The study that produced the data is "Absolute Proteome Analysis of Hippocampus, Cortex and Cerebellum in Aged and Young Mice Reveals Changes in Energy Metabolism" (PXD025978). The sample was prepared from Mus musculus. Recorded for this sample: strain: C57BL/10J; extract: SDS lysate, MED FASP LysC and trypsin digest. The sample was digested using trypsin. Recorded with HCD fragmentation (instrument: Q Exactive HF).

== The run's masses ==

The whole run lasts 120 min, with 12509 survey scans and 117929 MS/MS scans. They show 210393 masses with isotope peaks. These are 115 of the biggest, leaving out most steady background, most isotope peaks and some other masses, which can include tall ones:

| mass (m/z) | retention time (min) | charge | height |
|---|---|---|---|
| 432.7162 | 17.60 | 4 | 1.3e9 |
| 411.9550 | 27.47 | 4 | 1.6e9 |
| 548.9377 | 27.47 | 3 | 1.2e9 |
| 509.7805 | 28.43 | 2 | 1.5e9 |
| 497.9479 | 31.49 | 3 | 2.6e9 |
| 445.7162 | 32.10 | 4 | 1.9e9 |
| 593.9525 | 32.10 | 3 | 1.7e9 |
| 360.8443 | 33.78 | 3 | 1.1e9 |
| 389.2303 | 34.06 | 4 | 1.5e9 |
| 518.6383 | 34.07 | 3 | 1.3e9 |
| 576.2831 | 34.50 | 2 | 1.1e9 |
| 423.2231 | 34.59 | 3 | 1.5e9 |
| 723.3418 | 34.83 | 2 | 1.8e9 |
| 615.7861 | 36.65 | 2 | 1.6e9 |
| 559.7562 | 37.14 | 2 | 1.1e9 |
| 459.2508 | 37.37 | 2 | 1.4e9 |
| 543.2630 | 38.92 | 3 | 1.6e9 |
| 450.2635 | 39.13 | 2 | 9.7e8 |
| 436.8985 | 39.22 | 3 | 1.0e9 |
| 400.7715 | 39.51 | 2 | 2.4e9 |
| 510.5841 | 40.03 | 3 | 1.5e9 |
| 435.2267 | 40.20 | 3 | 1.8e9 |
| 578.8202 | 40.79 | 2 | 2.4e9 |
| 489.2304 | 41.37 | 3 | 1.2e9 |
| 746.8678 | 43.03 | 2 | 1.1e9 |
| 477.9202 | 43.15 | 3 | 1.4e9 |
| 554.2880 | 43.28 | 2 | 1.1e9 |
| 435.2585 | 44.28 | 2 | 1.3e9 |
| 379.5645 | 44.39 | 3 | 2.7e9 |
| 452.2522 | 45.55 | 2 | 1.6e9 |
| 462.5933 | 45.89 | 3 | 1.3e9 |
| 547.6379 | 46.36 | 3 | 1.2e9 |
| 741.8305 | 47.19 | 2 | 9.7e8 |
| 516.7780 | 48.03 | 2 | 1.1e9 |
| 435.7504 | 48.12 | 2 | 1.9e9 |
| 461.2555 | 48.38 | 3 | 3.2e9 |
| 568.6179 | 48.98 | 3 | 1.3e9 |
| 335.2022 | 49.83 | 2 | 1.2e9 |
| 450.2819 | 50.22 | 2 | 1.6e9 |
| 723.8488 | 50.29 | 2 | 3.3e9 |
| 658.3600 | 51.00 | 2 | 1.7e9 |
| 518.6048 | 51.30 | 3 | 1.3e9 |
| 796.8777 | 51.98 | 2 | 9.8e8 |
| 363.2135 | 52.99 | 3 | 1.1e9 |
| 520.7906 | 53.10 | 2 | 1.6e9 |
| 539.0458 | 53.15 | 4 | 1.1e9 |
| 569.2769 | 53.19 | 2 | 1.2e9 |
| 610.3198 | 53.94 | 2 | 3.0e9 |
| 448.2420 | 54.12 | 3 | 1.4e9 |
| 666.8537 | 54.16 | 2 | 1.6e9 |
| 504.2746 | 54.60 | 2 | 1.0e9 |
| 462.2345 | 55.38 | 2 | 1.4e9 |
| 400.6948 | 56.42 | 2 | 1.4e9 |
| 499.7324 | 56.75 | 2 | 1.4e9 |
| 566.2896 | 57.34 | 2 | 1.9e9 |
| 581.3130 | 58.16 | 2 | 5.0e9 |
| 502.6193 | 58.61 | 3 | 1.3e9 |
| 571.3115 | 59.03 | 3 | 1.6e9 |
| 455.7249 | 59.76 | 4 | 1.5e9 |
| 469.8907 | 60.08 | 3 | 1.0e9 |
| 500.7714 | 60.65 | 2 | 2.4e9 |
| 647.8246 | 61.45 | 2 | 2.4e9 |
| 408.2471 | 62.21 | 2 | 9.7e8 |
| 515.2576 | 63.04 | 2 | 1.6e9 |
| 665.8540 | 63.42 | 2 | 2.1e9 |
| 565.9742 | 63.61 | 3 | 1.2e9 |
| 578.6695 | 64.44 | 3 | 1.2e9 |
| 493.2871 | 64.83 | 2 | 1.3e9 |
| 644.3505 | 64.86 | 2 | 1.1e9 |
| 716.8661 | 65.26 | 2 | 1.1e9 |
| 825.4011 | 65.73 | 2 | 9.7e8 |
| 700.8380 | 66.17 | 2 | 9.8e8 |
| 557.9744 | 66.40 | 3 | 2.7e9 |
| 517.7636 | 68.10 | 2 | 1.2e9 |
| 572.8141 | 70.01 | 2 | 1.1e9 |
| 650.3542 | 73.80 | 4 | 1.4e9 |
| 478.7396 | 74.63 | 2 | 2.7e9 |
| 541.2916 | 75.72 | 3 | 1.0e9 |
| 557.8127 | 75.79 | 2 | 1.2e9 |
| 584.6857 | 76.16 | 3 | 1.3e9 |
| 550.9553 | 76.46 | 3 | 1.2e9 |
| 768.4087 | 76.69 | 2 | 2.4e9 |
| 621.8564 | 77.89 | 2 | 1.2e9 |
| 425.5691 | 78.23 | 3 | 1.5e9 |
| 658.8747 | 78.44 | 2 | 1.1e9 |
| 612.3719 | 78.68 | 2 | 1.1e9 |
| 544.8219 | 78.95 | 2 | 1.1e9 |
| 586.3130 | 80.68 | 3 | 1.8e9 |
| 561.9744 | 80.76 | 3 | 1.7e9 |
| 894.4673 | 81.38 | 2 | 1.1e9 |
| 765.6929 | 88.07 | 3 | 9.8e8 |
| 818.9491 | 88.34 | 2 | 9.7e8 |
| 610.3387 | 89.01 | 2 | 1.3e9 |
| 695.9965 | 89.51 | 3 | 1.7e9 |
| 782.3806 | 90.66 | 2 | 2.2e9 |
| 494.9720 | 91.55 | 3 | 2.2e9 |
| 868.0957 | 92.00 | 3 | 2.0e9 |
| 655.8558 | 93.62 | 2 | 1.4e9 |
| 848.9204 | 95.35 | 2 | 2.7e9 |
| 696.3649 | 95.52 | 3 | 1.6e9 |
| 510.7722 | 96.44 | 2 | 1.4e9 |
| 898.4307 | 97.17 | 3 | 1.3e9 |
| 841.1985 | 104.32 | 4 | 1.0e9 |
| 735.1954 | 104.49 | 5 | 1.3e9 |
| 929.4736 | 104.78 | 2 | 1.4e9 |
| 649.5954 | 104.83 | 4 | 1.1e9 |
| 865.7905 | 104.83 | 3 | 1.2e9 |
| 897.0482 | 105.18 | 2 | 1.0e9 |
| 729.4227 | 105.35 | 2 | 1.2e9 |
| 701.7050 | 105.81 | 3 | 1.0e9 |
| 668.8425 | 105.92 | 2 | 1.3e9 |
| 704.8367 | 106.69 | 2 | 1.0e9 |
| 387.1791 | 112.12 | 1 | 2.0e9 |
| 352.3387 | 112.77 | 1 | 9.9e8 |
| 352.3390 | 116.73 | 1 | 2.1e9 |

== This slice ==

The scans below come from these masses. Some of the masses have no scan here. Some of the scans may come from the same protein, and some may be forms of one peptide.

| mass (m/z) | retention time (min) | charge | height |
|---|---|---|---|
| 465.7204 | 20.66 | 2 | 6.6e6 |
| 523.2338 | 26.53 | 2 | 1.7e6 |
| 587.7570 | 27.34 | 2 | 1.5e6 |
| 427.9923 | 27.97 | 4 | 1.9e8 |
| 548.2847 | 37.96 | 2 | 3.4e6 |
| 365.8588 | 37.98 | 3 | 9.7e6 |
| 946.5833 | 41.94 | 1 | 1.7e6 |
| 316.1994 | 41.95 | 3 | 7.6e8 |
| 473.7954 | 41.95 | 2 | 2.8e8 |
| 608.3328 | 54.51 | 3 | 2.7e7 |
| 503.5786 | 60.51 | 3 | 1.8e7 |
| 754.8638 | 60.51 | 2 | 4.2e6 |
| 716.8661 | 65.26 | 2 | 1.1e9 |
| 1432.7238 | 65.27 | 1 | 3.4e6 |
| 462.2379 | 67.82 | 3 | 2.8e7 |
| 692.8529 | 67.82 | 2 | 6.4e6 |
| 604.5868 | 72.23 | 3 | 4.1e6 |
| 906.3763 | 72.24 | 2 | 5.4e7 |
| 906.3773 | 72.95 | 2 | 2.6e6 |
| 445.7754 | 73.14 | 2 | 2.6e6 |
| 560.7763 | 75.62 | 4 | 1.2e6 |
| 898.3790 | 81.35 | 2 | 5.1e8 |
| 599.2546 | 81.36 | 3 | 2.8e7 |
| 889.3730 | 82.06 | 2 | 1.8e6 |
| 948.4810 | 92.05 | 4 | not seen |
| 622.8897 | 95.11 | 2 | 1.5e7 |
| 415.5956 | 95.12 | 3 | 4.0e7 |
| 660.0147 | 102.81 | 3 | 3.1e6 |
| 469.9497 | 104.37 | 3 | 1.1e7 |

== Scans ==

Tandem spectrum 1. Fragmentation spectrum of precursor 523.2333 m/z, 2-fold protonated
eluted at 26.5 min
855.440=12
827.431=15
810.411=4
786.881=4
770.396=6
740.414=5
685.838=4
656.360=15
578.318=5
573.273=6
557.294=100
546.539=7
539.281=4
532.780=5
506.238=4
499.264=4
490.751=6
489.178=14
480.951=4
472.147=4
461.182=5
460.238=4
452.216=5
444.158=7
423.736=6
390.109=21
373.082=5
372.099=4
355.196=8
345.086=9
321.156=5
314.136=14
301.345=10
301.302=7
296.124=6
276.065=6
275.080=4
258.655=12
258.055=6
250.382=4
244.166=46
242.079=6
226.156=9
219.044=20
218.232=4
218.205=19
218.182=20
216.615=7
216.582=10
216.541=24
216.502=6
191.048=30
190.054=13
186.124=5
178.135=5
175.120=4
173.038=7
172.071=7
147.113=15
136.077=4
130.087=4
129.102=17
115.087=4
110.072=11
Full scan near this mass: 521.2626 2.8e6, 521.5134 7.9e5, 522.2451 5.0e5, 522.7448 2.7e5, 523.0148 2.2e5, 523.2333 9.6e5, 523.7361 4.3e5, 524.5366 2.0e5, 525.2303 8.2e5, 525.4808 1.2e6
Assigned peaks: y1 +K at 147.113, y2 +P at 244.166, y4 +SE at 460.238, y5 +P at 557.294, y6 +V at 656.360, y7 +N at 770.396, y8 +G at 827.431, b2 +DC at 219.044, b3 +G at 276.065, b4 +N at 390.109, b5 +V at 489.178, y1-H2O at 129.102, y1-NH3 at 130.087, y2-H2O at 226.156, y3-H2O at 355.196, y5-H2O at 539.281, y8-NH3 at 810.411, b3-H2O at 258.055, b4-H2O at 372.099, b4-NH3 at 373.082, b5-NH3 at 472.147, a2 at 191.048, a5 at 461.182, int GN at 172.071, int CGN at 275.080, int PSE-H2O at 296.124, int PSE at 314.136
Top hit: DCGNVPSEPK
Posterior probability: 0.99
Close rivals: none found

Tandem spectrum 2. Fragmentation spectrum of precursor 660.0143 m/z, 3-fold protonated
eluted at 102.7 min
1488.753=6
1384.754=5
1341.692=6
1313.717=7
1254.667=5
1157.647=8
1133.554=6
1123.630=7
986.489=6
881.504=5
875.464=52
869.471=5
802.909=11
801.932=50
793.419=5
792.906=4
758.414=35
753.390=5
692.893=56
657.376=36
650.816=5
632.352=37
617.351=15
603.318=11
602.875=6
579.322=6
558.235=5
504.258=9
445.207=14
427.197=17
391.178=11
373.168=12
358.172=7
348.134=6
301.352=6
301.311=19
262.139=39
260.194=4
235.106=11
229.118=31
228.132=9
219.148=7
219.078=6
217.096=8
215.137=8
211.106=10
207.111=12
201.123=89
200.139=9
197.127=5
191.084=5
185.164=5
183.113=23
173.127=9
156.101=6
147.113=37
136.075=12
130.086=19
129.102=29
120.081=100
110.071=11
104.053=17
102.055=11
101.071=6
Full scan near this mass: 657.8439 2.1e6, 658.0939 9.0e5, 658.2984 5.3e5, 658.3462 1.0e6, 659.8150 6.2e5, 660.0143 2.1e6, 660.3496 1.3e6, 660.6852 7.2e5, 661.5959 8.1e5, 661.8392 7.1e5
Assigned peaks: y1 +K at 147.113, y2 +D at 262.139, y3 +E at 391.178, y4 +L at 504.258, y5 +I at 617.351, y10 at 1157.647, y10²⁺ at 579.322, y12 +GV at 1313.717, y12²⁺ at 657.376, y13 +A at 1384.754, y13²⁺ at 692.893, y14²⁺ +M at 758.414, y15²⁺ +S at 801.932, y16²⁺ +F at 875.464, b2 +EV at 229.118, y1-H2O at 129.102, y1-NH3 at 130.086, y3-H2O at 373.168, y15-NH3²⁺ at 793.419, b2-H2O at 211.106, b3-H2O at 358.172, b4-H2O at 445.207, a1 at 102.055, a2 at 201.123, int SM-CO at 191.084, int FS-CO at 207.111, int FS-H2O at 217.096, int SM at 219.078, int AGV at 228.132, int FS at 235.106, imm. M at 104.053, imm. F at 120.081
Top hit: EVFSMAGVVVRADILEDK
Posterior probability: 0.99
Close rivals: none found

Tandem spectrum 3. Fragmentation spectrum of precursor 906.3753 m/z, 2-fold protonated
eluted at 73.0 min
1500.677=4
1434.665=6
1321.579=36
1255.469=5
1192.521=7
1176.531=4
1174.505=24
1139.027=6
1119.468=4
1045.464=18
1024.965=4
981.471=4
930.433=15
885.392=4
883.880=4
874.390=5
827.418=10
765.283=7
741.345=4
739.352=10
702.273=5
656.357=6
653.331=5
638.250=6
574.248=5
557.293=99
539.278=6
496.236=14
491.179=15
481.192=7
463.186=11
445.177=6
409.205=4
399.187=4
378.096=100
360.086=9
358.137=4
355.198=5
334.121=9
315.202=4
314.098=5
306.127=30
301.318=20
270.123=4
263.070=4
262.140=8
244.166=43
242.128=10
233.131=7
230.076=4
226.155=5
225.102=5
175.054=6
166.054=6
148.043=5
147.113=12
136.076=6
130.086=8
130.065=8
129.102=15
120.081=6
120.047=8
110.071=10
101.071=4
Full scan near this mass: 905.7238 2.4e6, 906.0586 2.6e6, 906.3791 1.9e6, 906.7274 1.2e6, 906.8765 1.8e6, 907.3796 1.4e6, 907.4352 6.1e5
Against scan 1, the neutral mass is about 766.28 Da heavier. The peaks in common include scan 1's y1, y2, y5, y6 and y8. Shifted by that mass: that scan's b5 to 1255.469 (b11 here).
Assigned peaks: y1 +K at 147.113, y2 +P at 244.166, y5 +PSE at 557.293, y6 +V at 656.357, y8 +GN at 827.418, y9 +C at 930.433, y10 +D at 1045.464, y11 +E at 1174.505, y12 +F at 1321.579, y13 +I at 1434.665, b3 +DDM[Oxidation] at 378.096, b4 +I at 491.179, b5 +F at 638.250, b11 at 1255.469, y1-H2O at 129.102, y1-NH3 at 130.086, y2-H2O at 226.155, y3-H2O at 355.198, y5-H2O at 539.278, b3-CH4SO at 314.098, b3-H2O at 360.086, b5-CH4SO at 574.248, a4 at 463.186, int DM[Oxidation] at 263.070, imm. F at 120.081
Top hit: DDM[Oxidation]IFEDCGNVPSEPK
Posterior probability: 0.99
Close rivals: none found

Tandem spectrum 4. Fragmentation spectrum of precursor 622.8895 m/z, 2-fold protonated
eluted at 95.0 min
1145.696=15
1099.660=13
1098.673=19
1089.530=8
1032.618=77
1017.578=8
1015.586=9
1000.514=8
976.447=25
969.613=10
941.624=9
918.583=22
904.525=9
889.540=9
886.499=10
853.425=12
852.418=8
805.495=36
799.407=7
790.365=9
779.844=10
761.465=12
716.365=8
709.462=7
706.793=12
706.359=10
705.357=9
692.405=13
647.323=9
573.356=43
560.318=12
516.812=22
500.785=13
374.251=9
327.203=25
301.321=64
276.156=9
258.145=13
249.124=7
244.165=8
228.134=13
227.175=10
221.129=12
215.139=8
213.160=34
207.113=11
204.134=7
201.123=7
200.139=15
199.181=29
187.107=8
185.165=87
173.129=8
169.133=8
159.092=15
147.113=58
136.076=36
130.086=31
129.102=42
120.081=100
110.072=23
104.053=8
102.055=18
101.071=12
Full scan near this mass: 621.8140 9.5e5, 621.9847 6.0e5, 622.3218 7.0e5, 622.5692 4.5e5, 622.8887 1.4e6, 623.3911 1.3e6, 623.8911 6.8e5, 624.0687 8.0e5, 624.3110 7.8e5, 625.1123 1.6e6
Assigned peaks: y1 +K at 147.113, y2 +E at 276.156, y5 +RFL at 692.405, y6 +I at 805.495, y7 +I at 918.583, y8 +N at 1032.618, y8²⁺ at 516.812, y9 +L at 1145.696, y9²⁺ at 573.356, b2 +VL at 213.160, b3 +N at 327.203, b6 +IIR at 709.462, b8 +FL at 969.613, b9 +E at 1098.673, y1-H2O at 129.102, y1-NH3 at 130.086, y2-H2O at 258.145, y8-NH3 at 1015.586, a2 at 185.165, a8 at 941.624, int II-CO at 199.181, int LN-CO at 200.139, int II at 227.175, int LN at 228.134, imm. E at 102.055, imm. F at 120.081
Top hit: VLNIIRFLEK
Posterior probability: 0.99
Close rivals: none found

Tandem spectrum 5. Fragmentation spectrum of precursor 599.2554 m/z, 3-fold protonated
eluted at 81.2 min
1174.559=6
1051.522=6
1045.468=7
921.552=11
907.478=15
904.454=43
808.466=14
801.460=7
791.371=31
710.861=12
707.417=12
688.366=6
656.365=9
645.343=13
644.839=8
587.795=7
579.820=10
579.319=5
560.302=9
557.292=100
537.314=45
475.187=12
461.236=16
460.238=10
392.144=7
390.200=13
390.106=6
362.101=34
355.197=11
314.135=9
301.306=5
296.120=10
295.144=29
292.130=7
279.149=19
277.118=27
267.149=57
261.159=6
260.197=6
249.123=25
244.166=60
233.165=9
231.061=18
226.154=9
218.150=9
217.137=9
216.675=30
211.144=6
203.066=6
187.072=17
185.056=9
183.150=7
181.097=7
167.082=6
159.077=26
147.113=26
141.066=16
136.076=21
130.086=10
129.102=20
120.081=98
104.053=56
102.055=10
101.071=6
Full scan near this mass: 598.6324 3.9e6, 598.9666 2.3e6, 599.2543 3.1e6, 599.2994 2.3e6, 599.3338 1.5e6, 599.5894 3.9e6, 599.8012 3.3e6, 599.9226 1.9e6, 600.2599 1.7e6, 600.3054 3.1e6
Relative to scan 3, this peptide measures about 15.99 Da lighter. Recurring here: scan 3's y1, y2, y5, y6 and y10. Shifted by that mass: scan 3's b3 to 362.101, b4 to 475.187.
Assigned peaks: y1 +K at 147.113, y2 +P at 244.166, y4 +SE at 460.238, y5 +P at 557.292, y5²⁺ at 279.149, y6 +V at 656.365, y10 at 1045.468, b2 +DD at 231.061, b3 +M at 362.101, b4 +I at 475.187, y1-H2O at 129.102, y1-NH3 at 130.086, y2-H2O at 226.154, y3-H2O at 355.197, a2 at 203.066, int IF-CO at 233.165, int FE-CO at 249.123, int IF at 261.159, int FE at 277.118, int PSE at 314.135, int DCGN at 390.106, int IFE at 390.200, int FED at 392.144, imm. E at 102.055, imm. M at 104.053, imm. F at 120.081
Top hit: DDMIFEDCGNVPSEPK
Posterior probability: 0.99
Close rivals: none found

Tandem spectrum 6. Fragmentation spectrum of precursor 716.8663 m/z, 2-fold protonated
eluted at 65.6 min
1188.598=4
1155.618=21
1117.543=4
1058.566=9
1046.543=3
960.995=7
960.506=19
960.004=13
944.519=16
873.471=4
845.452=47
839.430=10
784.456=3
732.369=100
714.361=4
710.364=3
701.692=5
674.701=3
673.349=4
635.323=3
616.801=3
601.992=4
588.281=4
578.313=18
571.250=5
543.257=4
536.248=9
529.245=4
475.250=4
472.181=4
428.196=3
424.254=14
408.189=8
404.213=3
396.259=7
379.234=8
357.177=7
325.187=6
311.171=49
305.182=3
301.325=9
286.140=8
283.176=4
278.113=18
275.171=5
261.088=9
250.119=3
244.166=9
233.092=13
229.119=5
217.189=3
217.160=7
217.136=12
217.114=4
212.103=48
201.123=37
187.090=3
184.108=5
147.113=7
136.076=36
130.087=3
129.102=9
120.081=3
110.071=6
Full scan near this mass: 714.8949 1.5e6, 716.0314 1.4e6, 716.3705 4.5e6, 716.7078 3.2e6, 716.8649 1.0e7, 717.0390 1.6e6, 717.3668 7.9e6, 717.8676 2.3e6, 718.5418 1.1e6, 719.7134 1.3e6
Assigned peaks: y1 +K at 147.113, y3 +TG at 305.182, y4 +C at 408.189, y5 +Q at 536.248, y6 +V at 635.323, y7 +P at 732.369, y8 +L at 845.452, y9 +V at 944.519, y10 +N at 1058.566, y11 +P at 1155.618, y11²⁺ at 578.313, b2 +YN at 278.113, b5 +PNV at 588.281, y1-H2O at 129.102, y1-NH3 at 130.087, y7-H2O at 714.361, b2-NH3 at 261.088, b4-NH3 at 472.181, b5-NH3 at 571.250, a2 at 250.119, int NP-CO at 184.108, int NP at 212.103, int PNV at 311.171, int PVQ at 325.187, int PNVL at 424.254, int PVQC at 428.196, int PVQCT at 529.245, imm. Y at 136.076
Top hit: YNPNVLPVQCTGK
Posterior probability: 0.99
Close rivals: none found

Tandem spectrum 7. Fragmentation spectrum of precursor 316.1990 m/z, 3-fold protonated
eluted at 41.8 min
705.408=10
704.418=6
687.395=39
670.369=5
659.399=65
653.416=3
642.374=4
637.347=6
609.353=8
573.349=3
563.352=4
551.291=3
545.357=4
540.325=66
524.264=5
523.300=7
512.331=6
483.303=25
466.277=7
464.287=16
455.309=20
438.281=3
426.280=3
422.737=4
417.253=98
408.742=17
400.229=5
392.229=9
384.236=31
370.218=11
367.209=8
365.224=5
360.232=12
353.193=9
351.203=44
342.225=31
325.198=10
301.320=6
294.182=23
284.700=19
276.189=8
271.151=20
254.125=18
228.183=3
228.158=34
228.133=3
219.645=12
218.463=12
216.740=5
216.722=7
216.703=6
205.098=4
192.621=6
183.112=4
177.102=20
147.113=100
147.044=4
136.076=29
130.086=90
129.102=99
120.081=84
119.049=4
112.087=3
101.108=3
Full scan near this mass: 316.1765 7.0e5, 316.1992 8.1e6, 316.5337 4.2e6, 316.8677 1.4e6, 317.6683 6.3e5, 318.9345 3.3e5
Assigned peaks: y1 +K at 147.113, y2 +F at 294.182, y3 +G at 351.203, y4 +L at 464.287, y5 +V at 563.352, y6²⁺ +R at 360.232, y7²⁺ +N at 417.253, b2 +LN at 228.133, b3 +R at 384.236, b3²⁺ at 192.621, b4 +V at 483.303, b6 +LG at 653.416, y1-H2O at 129.102, y1-NH3 at 130.086, y7-NH3²⁺ at 408.742, b3-NH3 at 367.209, b4-NH3 at 466.277, b7-NH3²⁺ at 392.229, a4 at 455.309, int GF-CO at 177.102, int GF at 205.098, int NR at 271.151, int NRV at 370.218, int RVLG at 426.280, imm. K at 101.108, imm. R-NH3 at 112.087, imm. F at 120.081
Top hit: LNRVLGFK
Posterior probability: 0.99
Close rivals: none found

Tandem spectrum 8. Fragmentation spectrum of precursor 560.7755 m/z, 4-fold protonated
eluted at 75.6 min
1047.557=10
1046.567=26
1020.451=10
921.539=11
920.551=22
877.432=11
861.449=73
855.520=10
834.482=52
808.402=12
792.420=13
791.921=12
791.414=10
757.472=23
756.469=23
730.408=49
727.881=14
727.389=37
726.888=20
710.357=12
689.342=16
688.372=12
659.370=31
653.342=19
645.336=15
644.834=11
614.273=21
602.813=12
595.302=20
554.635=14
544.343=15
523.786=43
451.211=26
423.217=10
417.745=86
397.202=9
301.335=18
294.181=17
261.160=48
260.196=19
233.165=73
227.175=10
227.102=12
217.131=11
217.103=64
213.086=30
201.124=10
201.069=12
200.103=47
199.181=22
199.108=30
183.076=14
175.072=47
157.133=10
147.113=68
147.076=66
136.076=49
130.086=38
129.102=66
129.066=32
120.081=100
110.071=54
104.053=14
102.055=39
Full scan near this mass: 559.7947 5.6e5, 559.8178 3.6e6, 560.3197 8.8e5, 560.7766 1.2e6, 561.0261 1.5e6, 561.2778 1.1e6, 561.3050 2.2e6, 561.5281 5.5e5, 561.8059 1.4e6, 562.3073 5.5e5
Assigned peaks: y1 +K at 147.113, y2 +F at 294.181, y7 at 834.482, y7²⁺ at 417.745, y9 +PD at 1046.567, y9²⁺ at 523.786, y11²⁺ +GT at 602.813, y12²⁺ +T at 653.342, y14²⁺ +YF at 808.402, y18³⁺ at 689.342, b2 +SS at 175.072, y1-H2O at 129.102, y1-NH3 at 130.086, y12-NH3²⁺ at 644.834, a2 at 147.076, int TP at 199.108, int PC at 201.069, int SI at 201.124, int PD at 213.086, int IF-CO at 233.165, int IF at 261.160, int PCIH at 451.211, int PCIHY at 614.273, int PSRSIF at 688.372, imm. H at 110.071, imm. F at 120.081, imm. Y at 136.076, y12-NH3²⁺ M+1 at 645.336
Top hit: SSPCIHYFTGTPDPSRSIFK
Posterior probability: 0.90
Close rivals: none found

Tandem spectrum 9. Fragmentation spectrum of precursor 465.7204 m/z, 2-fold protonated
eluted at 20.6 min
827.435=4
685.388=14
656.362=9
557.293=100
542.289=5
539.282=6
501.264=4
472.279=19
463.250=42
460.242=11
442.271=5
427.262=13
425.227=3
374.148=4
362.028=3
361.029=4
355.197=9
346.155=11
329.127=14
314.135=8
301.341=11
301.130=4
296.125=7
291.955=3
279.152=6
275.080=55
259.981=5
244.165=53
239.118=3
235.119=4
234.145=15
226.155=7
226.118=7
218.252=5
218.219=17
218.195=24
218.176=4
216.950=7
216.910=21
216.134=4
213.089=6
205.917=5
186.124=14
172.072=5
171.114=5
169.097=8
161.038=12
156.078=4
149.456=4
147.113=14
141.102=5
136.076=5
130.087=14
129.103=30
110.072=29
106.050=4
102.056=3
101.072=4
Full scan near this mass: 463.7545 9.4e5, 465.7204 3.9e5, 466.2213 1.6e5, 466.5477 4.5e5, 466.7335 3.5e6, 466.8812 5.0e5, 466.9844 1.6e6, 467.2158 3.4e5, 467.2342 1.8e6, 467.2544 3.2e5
Relative to scan 1, this peptide measures about 115.03 Da lighter. Recurring here: scan 1's y1, y2, y4, y5, y6 and y8. Moved by the same mass: scan 1's b3 to 161.038 (b2 here), b4 to 275.080 (b3 here), b5 to 374.148 (b4 here).
Assigned peaks: y1 +K at 147.113, y2 +P at 244.165, y4 +SE at 460.242, y5 +P at 557.293, y5²⁺ at 279.152, y6 +V at 656.362, y8 +GN at 827.435, b2 +CG at 161.038, b3 +N at 275.080, b4 +V at 374.148, y1-H2O at 129.103, y1-NH3 at 130.087, y2-H2O at 226.155, y3-H2O at 355.197, y5-H2O at 539.282, a4 at 346.155, int GN at 172.072, int PSE-H2O at 296.125, int PSE at 314.135, imm. E at 102.056
Top hit: CGNVPSEPK
Posterior probability: 0.99
Close rivals: none found

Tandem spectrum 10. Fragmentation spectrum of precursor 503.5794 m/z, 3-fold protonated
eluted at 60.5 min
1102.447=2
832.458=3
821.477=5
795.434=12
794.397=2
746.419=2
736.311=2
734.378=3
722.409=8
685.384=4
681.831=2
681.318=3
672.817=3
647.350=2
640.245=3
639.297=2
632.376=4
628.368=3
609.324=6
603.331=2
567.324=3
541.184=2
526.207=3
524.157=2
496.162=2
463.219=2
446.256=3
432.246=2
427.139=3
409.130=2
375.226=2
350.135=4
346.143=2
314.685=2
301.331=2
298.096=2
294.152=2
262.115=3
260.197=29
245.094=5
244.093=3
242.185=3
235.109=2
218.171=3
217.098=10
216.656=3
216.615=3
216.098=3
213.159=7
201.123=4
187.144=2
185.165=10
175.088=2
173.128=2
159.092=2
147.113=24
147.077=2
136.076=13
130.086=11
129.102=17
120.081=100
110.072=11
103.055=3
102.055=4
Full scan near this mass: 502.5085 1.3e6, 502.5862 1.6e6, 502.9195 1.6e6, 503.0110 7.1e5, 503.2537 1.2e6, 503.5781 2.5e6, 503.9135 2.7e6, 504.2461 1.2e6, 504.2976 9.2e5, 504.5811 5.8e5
Assigned peaks: y1 +K at 147.113, y2 +I at 260.197, y3 +D at 375.226, y4 +A at 446.256, y5 +Y at 609.324, y6 +L at 722.409, y7 +V at 821.477, b2 +FN at 262.115, y1-H2O at 129.102, y1-NH3 at 130.086, y2-H2O at 242.185, b2-NH3 at 245.094, int VL-CO at 185.165, int VL at 213.159, int NE-CO at 216.098, int YA at 235.109, int NE at 244.093, int CGH at 298.096, int YAD at 350.135, int ECGH at 427.139, int LYAD at 463.219, imm. E at 102.055, imm. H at 110.072, imm. F at 120.081, imm. Y at 136.076
Top hit: FNECGHVLYADIK
Posterior probability: 0.99
Close rivals: none found

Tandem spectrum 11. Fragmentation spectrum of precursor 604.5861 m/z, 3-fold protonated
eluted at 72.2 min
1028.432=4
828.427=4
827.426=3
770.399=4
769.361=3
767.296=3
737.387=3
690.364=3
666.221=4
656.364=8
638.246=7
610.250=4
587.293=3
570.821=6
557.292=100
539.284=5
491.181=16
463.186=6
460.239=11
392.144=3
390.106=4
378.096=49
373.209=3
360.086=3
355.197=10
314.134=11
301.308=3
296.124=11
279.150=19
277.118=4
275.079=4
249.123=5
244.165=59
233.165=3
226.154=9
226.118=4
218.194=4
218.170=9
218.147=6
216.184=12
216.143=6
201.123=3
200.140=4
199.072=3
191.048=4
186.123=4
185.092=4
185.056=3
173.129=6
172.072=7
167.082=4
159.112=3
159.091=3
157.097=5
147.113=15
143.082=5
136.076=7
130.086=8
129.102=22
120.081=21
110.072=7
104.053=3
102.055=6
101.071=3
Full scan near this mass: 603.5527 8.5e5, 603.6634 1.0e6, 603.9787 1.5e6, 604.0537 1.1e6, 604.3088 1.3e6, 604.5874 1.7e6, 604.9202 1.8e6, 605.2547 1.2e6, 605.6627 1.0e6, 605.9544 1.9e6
The same neutral mass as scan 3, at another charge. Shared peaks include scan 3's b3, b4, b5, y1, y2, y5, y6 and y8.
Assigned peaks: y1 +K at 147.113, y2 +P at 244.165, y3 +E at 373.209, y4 +S at 460.239, y5 +P at 557.292, y5²⁺ at 279.150, y6 +V at 656.364, y7 +N at 770.399, y8 +G at 827.426, b3 +DDM[Oxidation] at 378.096, b4 +I at 491.181, b5 +F at 638.246, b6 +E at 767.296, y1-H2O at 129.102, y1-NH3 at 130.086, y2-H2O at 226.154, y3-H2O at 355.197, y5-H2O at 539.284, y10-NH3 at 1028.432, b3-H2O at 360.086, a4 at 463.186, a5 at 610.250, int PS-CO at 157.097, int PS-H2O at 167.082, int GN at 172.072, int PS at 185.092, int FE-CO at 249.123, int CGN at 275.079, int FE at 277.118, int PSE-H2O at 296.124, int PSE at 314.134, int DCGN at 390.106, int FED at 392.144, imm. E at 102.055, imm. M at 104.053, imm. F at 120.081, y8 M+1 at 828.427
Top hit: DDM[Oxidation]IFEDCGNVPSEPK
Posterior probability: 0.99
Close rivals: none found

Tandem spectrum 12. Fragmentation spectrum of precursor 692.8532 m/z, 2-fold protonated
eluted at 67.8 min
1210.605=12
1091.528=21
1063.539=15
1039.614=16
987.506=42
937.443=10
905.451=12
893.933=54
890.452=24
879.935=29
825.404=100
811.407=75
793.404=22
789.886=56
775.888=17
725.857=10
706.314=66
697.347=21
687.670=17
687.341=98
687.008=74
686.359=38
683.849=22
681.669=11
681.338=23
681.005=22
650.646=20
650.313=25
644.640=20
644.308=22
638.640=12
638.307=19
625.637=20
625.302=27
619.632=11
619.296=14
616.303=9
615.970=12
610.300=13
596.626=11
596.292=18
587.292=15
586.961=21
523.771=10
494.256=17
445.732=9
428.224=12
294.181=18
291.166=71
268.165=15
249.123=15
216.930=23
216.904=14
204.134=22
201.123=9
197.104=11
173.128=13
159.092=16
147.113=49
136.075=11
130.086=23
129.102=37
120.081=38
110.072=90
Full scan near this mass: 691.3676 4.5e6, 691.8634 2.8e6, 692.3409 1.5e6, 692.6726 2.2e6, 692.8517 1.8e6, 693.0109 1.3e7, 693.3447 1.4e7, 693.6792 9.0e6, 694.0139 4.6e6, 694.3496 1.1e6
Assigned peaks: y1 +K at 147.113, y2 +F at 294.181, y6 at 681.338, b9 at 905.451, b10 +W at 1091.528, y1-H2O at 129.102, y1-NH3 at 130.086, b6-H2O at 686.359, b6-NH3 at 687.341, a2 at 249.123, a10 at 1063.539, precursor-H2O²⁺ at 683.849, imm. F at 120.081, imm. W at 159.092
Top hit: EFLGRTGGSWFK
Posterior probability: 0.85
Close rivals: another sequence or form - 0.15

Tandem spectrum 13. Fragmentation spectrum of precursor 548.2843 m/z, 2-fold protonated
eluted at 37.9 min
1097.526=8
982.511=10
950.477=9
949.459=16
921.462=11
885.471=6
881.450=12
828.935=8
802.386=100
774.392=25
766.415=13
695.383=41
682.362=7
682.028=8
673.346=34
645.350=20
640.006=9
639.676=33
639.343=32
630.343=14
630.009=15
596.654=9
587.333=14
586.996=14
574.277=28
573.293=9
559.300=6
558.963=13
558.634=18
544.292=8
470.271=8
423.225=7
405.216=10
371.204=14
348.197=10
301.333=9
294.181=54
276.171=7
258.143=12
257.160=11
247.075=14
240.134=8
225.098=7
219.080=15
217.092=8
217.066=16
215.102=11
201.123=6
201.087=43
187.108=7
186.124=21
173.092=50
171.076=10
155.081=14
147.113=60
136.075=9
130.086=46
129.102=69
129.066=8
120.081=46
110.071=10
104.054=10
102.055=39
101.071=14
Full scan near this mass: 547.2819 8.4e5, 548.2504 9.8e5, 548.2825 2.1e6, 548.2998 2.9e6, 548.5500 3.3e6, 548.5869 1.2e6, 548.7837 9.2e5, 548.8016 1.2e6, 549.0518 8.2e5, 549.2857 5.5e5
Assigned peaks: y1 +K at 147.113, y2 +F at 294.181, y3 +E at 423.225, b6 at 574.277, b7 +V at 673.346, b8 +E at 802.386, b9 +F at 949.459, y1-H2O at 129.102, y1-NH3 at 130.086, y2-H2O at 276.171, y3-H2O at 405.216, a7 at 645.350, a8 at 774.392, a9 at 921.462, imm. E at 102.055, imm. F at 120.081
Top hit: SRGCAVVEFK
Posterior probability: 0.90
Close rivals: none found

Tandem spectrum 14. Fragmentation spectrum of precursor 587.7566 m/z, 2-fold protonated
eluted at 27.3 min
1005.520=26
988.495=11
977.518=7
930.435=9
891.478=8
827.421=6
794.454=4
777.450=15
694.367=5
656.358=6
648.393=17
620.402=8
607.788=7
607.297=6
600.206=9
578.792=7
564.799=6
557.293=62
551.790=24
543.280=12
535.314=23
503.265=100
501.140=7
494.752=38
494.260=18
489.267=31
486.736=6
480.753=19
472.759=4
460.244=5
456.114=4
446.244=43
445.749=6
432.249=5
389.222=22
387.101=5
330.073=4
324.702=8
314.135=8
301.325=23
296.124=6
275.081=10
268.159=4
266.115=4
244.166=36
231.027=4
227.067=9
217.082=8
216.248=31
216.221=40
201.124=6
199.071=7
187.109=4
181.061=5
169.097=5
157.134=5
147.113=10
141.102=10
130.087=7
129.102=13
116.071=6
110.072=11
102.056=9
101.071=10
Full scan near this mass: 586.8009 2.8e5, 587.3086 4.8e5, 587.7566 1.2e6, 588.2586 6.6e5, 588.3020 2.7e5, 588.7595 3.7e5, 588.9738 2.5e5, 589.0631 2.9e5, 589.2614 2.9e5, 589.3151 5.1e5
Relative to scan 1, this peptide measures about 129.05 Da heavier. The peaks in common include that scan's y1, y2, y4, y5, y6 and y8.
Assigned peaks: y1 +K at 147.113, y2 +P at 244.166, y4 +SE at 460.244, y5 +P at 557.293, y6 +V at 656.358, y8 +GN at 827.421, y9 +C at 930.435, y1-H2O at 129.102, y1-NH3 at 130.087, b2-H2O at 227.067, b3-H2O at 330.073, b4-H2O at 387.101, b5-H2O at 501.140, b6-H2O at 600.206, a1 at 102.056, a2 at 217.082, int CGN at 275.081, int PSE-H2O at 296.124, int PSE at 314.135
Top hit: EDCGNVPSEPK
Posterior probability: 0.99
Close rivals: none found

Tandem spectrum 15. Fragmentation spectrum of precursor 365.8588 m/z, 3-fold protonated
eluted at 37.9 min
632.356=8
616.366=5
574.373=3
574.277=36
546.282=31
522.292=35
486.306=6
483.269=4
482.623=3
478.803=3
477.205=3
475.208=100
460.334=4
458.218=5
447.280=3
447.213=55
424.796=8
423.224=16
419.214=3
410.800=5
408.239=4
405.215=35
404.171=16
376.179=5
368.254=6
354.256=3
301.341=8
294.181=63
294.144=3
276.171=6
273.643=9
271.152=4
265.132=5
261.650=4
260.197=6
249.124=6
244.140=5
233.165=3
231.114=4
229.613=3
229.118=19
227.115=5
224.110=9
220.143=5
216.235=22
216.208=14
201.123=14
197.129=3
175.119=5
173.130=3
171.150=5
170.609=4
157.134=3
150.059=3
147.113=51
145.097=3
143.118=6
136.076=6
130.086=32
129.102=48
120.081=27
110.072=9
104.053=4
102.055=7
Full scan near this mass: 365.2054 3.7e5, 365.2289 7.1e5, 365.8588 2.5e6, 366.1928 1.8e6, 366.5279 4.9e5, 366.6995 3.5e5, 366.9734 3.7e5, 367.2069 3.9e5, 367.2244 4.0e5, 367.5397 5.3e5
Same neutral mass as scan 13, in a different charge state and at about the same time. The peaks in common include that scan's b6, y1, y2 and y3.
Assigned peaks: y1 +K at 147.113, y2 +F at 294.181, y3 +E at 423.224, y4 +V at 522.292, y4²⁺ at 261.650, b2 +SR at 244.140, b4 +GC at 404.171, b5 +A at 475.208, b6 +V at 574.277, y1-H2O at 129.102, y1-NH3 at 130.086, y2-H2O at 276.171, y3-H2O at 405.215, b2-NH3 at 227.115, a4 at 376.179, a5 at 447.213, a6 at 546.282, int VE-CO at 201.123, int VE at 229.118, imm. E at 102.055, imm. F at 120.081
Top hit: SRGCAVVEFK
Posterior probability: 0.99
Close rivals: none found

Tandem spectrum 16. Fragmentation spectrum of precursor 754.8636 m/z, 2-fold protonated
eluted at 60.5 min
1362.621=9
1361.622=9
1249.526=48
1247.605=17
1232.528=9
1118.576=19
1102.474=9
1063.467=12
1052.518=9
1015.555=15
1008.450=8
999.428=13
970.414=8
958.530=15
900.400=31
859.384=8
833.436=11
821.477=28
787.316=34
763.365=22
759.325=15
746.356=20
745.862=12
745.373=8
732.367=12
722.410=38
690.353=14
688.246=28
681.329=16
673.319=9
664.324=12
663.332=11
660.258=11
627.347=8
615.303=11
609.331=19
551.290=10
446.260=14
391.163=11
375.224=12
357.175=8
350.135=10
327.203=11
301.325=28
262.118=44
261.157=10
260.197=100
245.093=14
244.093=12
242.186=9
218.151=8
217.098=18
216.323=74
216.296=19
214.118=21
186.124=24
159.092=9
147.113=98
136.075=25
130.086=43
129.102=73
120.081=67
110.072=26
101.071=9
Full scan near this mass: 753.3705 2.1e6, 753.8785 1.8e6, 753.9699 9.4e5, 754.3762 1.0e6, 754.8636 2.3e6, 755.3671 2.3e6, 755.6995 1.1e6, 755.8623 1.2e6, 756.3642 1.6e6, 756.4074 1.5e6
The same neutral mass as scan 10, in a different charge state and at about the same time. The peaks in common include that scan's b2, y1, y2, y3, y4, y5, y6 and y7.
Assigned peaks: y1 +K at 147.113, y2 +I at 260.197, y3 +D at 375.224, y4 +A at 446.260, y5 +Y at 609.331, y6 +L at 722.410, y7 +V at 821.477, y8 +H at 958.530, y9 +G at 1015.555, y10 +C at 1118.576, y11 +E at 1247.605, y12²⁺ +N at 681.329, b2 +FN at 262.118, b3 +E at 391.163, b6 +CGH at 688.246, b7 +V at 787.316, b8 +L at 900.400, b9 +Y at 1063.467, b11 +AD at 1249.526, b12 +I at 1362.621, y1-H2O at 129.102, y1-NH3 at 130.086, y2-H2O at 242.186, y11-H2O²⁺ at 615.303, b2-NH3 at 245.093, a6 at 660.258, a7 at 759.325, precursor-H2O²⁺ at 745.862, precursor-NH3²⁺ at 746.356, int NE at 244.093, int YAD at 350.135, imm. H at 110.072, imm. F at 120.081, imm. Y at 136.075
Top hit: FNECGHVLYADIK
Posterior probability: 0.99
Close rivals: none found

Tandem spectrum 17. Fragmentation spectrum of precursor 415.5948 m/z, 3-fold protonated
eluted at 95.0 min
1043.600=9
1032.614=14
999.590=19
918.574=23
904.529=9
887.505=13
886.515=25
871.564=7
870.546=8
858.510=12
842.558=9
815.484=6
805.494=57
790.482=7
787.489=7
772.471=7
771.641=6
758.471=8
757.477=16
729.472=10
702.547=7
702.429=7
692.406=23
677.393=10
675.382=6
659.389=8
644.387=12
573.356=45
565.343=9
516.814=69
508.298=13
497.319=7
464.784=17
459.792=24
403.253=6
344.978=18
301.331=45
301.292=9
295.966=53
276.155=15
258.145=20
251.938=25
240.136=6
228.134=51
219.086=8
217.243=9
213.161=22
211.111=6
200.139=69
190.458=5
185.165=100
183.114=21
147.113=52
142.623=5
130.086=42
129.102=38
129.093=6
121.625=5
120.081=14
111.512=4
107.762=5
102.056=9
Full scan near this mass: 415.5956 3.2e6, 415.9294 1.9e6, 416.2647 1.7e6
The same neutral mass as scan 4, in a different charge state and at about the same time. The peaks in common include scan 4's y1, y2, y5, y6, y7, y8, y8²⁺ and y9²⁺.
Assigned peaks: y1 +K at 147.113, y2 +E at 276.155, y5 +RFL at 692.406, y6 +I at 805.494, y6²⁺ at 403.253, y7 +I at 918.574, y7²⁺ at 459.792, y8 +N at 1032.614, y8²⁺ at 516.814, y9²⁺ +L at 573.356, b2 +VL at 213.161, y1-H2O at 129.102, y1-NH3 at 130.086, y2-H2O at 258.145, y5-NH3 at 675.382, y6-H2O at 787.489, y8-NH3²⁺ at 508.298, a2 at 185.165, int LN-CO at 200.139, int LN at 228.134, int NIIR at 497.319, imm. E at 102.056, imm. F at 120.081
Top hit: VLNIIRFLEK
Posterior probability: 0.99
Close rivals: none found

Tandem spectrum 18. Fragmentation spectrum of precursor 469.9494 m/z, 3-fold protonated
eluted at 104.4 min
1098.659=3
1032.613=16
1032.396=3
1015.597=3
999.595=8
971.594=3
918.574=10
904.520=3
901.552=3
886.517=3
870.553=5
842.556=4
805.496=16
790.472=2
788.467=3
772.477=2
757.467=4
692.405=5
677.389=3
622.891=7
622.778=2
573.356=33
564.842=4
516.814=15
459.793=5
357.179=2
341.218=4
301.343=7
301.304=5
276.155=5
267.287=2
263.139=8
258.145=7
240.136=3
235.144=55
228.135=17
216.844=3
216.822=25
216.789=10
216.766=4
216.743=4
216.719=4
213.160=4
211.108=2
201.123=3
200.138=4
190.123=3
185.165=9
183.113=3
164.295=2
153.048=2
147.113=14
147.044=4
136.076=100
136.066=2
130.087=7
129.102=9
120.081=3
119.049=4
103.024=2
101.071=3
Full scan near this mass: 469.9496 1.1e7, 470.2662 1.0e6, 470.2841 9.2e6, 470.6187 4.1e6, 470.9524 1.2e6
Relative to scan 4, the neutral mass is about 163.06 Da heavier. Shared peaks include scan 4's y1, y2, y5, y6, y7, y8, y8²⁺ and y9²⁺.
Assigned peaks: y1 +K at 147.113, y2 +E at 276.155, y5 +RFL at 692.405, y6 +I at 805.496, y7 +I at 918.574, y7²⁺ at 459.793, y8 +N at 1032.613, y8²⁺ at 516.814, y9²⁺ +L at 573.356, y10²⁺ +V at 622.891, b2 +YV at 263.139, y1-H2O at 129.102, y1-NH3 at 130.087, y2-H2O at 258.145, y6-NH3 at 788.467, y7-NH3 at 901.552, y8-NH3 at 1015.597, y9-NH3²⁺ at 564.842, a2 at 235.144, int VL-CO at 185.165, int LN-CO at 200.138, int VL at 213.160, int LN at 228.135, int LNI at 341.218, imm. F at 120.081, imm. Y at 136.076
Top hit: YVLNIIRFLEK
Posterior probability: 0.99
Close rivals: none found

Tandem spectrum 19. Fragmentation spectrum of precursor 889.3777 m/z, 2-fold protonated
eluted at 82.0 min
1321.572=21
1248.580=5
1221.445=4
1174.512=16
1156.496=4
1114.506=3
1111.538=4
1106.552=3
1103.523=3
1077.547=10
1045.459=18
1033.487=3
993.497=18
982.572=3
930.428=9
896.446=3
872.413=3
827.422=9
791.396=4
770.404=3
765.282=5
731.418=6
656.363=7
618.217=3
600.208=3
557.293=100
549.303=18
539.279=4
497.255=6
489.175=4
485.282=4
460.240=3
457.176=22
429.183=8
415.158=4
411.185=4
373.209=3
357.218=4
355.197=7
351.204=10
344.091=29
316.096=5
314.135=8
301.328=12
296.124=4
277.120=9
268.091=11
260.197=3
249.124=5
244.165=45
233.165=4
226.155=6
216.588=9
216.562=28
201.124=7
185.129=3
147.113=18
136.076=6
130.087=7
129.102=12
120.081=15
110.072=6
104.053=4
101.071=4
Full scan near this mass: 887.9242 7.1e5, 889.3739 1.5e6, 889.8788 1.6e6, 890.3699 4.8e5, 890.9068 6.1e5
Assigned peaks: y1 +K at 147.113, y2 +P at 244.165, y3 +E at 373.209, y4 +S at 460.240, y5 +P at 557.293, y6 +V at 656.363, y7 +N at 770.404, y8 +G at 827.422, y9 +C at 930.428, y10 +D at 1045.459, y11 +E at 1174.512, y12 +F at 1321.572, b3 +D[Dehydrated]DM at 344.091, b4 +I at 457.176, b11 at 1221.445, y1-H2O at 129.102, y1-NH3 at 130.087, y2-H2O at 226.155, y3-H2O at 355.197, y5-H2O at 539.279, y11-H2O at 1156.496, a3 at 316.096, a4 at 429.183, int FE-CO at 249.124, int FE at 277.120, int PSE-H2O at 296.124, int PSE at 314.135, int PSEP at 411.185, imm. M at 104.053, imm. F at 120.081
Top hit: D[Dehydrated]DMIFEDCGNVPSEPK
Posterior probability: 0.45
Close rivals: DD[Dehydrated]MIFEDCGNVPSEPK - 0.45

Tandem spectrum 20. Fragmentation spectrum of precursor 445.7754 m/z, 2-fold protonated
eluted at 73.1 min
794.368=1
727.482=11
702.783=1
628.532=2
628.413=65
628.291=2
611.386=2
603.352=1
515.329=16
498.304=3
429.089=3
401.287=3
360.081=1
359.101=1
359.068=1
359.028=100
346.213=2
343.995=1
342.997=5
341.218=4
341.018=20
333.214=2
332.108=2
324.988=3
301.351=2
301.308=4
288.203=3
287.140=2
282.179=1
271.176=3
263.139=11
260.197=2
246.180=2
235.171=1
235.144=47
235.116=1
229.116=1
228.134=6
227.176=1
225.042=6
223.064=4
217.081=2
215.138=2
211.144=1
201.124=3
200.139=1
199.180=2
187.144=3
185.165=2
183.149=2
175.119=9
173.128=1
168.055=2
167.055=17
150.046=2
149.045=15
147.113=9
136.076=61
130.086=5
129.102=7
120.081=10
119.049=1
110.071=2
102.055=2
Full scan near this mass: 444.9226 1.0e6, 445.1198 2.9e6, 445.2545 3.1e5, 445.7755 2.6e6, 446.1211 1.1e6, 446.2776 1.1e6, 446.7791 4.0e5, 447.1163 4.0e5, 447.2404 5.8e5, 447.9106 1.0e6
Relative to scan 18, the neutral mass is about 517.29 Da lighter. Shared peaks include scan 18's b2. Moved by the same mass: scan 18's y5 to 175.119 (y1 here), y6 to 288.203 (y2 here), y7 to 401.287 (y3 here), y8 to 515.329 (y4 here).
Assigned peaks: y1 +R at 175.119, y2 +I at 288.203, y3 +I at 401.287, y4 +N at 515.329, y5 +L at 628.413, y6 +V at 727.482, b2 +YV at 263.139, b5 +LNI at 603.352, y2-NH3 at 271.176, y4-NH3 at 498.304, y5-NH3 at 611.386, a2 at 235.144, int II-CO at 199.180, int LN-CO at 200.139, int II at 227.176, int LN at 228.134, int LNI at 341.218, imm. Y at 136.076
Top hit: YVLNIIR
Posterior probability: 0.99
Close rivals: none found

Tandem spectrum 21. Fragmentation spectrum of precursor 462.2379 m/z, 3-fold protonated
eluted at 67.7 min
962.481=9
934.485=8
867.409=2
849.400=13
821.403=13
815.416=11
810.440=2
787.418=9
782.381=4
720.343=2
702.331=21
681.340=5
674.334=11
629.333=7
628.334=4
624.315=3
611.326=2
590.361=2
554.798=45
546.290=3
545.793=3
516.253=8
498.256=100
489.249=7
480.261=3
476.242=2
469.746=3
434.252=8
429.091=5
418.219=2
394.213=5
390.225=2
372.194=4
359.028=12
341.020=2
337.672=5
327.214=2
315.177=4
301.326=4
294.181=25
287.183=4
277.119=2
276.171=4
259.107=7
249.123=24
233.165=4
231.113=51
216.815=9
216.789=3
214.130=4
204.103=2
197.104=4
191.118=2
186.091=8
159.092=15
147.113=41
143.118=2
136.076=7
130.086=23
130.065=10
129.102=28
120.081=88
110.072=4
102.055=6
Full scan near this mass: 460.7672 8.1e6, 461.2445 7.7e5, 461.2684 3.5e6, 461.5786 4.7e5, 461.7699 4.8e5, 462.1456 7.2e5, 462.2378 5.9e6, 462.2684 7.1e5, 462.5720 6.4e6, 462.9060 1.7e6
Same neutral mass as scan 12, at another charge and at about the same time. Recurring here: scan 12's y1, y2 and y6.
Assigned peaks: y1 +K at 147.113, y2 +F at 294.181, y3 +W at 480.261, y5 +GS at 624.315, y6 +G at 681.340, y7 +T at 782.381, y8²⁺ +R at 469.746, y9²⁺ +G at 498.256, y10²⁺ +L at 554.798, y11²⁺ +F at 628.334, b2 +EF at 277.119, y1-H2O at 129.102, y1-NH3 at 130.086, y2-H2O at 276.171, y9-H2O²⁺ at 489.249, y10-H2O²⁺ at 545.793, y10-NH3²⁺ at 546.290, b2-H2O at 259.107, b3-H2O at 372.194, a1 at 102.055, a2 at 249.123, int GR at 214.130, int GRT at 315.177, int LGR at 327.214, imm. F at 120.081, imm. W at 159.092
Top hit: EFLGRTGGSWFK
Posterior probability: 0.99
Close rivals: none found

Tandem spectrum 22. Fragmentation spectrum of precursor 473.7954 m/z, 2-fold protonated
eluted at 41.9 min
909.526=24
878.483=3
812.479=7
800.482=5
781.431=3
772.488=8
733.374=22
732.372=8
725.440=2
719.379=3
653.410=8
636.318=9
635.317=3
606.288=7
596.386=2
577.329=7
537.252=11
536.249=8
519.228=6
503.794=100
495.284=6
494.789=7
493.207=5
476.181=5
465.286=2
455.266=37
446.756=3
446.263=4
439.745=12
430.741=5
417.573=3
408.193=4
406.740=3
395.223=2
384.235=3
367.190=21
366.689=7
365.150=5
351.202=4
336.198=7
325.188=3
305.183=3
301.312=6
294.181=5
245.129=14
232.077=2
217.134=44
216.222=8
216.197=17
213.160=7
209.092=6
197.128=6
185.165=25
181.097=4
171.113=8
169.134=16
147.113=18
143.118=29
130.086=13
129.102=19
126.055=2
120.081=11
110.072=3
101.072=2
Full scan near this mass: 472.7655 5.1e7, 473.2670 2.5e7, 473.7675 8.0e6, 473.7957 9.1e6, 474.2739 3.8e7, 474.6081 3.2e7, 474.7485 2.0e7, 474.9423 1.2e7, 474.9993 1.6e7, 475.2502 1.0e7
Assigned peaks: y1 +K at 147.113, y2 +F at 294.181, y3 +G at 351.202, b3 +LNR at 384.235, b5 +VL at 596.386, b6 +G at 653.410, b7 +F at 800.482, y1-H2O at 129.102, y1-NH3 at 130.086, a7 at 772.488, precursor-NH3²⁺ at 465.286, imm. F at 120.081
Top hit: LNRVLGFK
Posterior probability: 0.45
Close rivals: another sequence or form - 0.55

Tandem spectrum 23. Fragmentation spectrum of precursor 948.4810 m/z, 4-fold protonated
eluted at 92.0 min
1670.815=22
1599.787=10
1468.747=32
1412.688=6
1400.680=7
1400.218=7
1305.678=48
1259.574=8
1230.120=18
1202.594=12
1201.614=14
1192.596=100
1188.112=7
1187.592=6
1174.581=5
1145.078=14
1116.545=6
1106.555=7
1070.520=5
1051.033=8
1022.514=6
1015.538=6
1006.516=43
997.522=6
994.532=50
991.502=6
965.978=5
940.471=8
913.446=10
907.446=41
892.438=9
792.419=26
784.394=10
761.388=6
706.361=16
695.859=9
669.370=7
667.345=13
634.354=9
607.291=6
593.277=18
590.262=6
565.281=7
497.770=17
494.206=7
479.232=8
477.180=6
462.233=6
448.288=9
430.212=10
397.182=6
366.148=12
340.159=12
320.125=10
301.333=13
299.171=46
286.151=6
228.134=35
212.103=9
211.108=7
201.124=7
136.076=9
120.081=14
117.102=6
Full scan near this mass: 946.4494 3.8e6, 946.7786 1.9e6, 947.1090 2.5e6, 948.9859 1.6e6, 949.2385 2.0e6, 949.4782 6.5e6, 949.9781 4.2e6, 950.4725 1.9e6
Assigned peaks: none made
Top hit: no reliable match

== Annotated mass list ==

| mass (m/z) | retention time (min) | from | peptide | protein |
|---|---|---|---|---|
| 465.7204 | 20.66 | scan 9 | CGNVPSEPK | Atp1b1 |
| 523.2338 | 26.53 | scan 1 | DCGNVPSEPK | Atp1b1 |
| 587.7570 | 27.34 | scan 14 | EDCGNVPSEPK | Atp1b1 |
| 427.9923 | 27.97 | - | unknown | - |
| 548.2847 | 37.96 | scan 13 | SRGCAVVEFK | Hnrnpm |
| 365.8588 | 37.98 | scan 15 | SRGCAVVEFK | Hnrnpm |
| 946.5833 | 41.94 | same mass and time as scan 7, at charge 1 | LNRVLGFK | Atp1b1 |
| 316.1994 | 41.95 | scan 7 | LNRVLGFK | Atp1b1 |
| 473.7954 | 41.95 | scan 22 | LNRVLGFK (only a guess) | Atp1b1, if the peptide is right |
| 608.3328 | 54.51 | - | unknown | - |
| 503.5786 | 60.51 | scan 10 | FNECGHVLYADIK | Hnrnpm |
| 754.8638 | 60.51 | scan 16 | FNECGHVLYADIK | Hnrnpm |
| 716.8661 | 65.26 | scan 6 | YNPNVLPVQCTGK | Atp1b1 |
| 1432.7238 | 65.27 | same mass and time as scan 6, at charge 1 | YNPNVLPVQCTGK | Atp1b1 |
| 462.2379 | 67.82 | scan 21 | EFLGRTGGSWFK | Atp1b1 |
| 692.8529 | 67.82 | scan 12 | EFLGRTGGSWFK | Atp1b1 |
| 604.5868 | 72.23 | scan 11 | DDM[Oxidation]IFEDCGNVPSEPK | Atp1b1 |
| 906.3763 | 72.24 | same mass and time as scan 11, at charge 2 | DDM[Oxidation]IFEDCGNVPSEPK | Atp1b1 |
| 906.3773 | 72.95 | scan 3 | DDM[Oxidation]IFEDCGNVPSEPK | Atp1b1 |
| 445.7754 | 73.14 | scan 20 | YVLNIIR | Atp1b1 |
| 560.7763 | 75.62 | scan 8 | SSPCIHYFTGTPDPSRSIFK | Scrn1 |
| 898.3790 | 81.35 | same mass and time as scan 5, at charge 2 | DDMIFEDCGNVPSEPK | Atp1b1 |
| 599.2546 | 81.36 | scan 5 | DDMIFEDCGNVPSEPK | Atp1b1 |
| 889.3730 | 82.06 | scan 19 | D[Dehydrated]DMIFEDCGNVPSEPK (site uncertain) | Atp1b1 |
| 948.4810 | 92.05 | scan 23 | unknown | - |
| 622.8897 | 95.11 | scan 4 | VLNIIRFLEK | Atp1b1 |
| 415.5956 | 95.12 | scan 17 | VLNIIRFLEK | Atp1b1 |
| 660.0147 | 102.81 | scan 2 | EVFSMAGVVVRADILEDK | Hnrnpm |
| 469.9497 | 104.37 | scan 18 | YVLNIIRFLEK | Atp1b1 |

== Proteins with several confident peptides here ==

- Scans 1, 3, 4, 5, 6, 7, 9, 11, 12, 14, 17, 18, 19, 20 and 21: 10 peptides of Sodium/potassium-transporting ATPase subunit beta-1 (Atp1b1, P14094). These scans cover residues 23-34, 101-111, 119-134, 180-187 and 205-217 of its 304 residues. Scan 22 may belong here too.
- Scans 2, 10, 13, 15 and 16: 3 peptides of Heterogeneous nuclear ribonucleoprotein M (Hnrnpm, Q9D0E1). These scans cover residues 110-119, 221-238 and 672-684 of its 729 residues.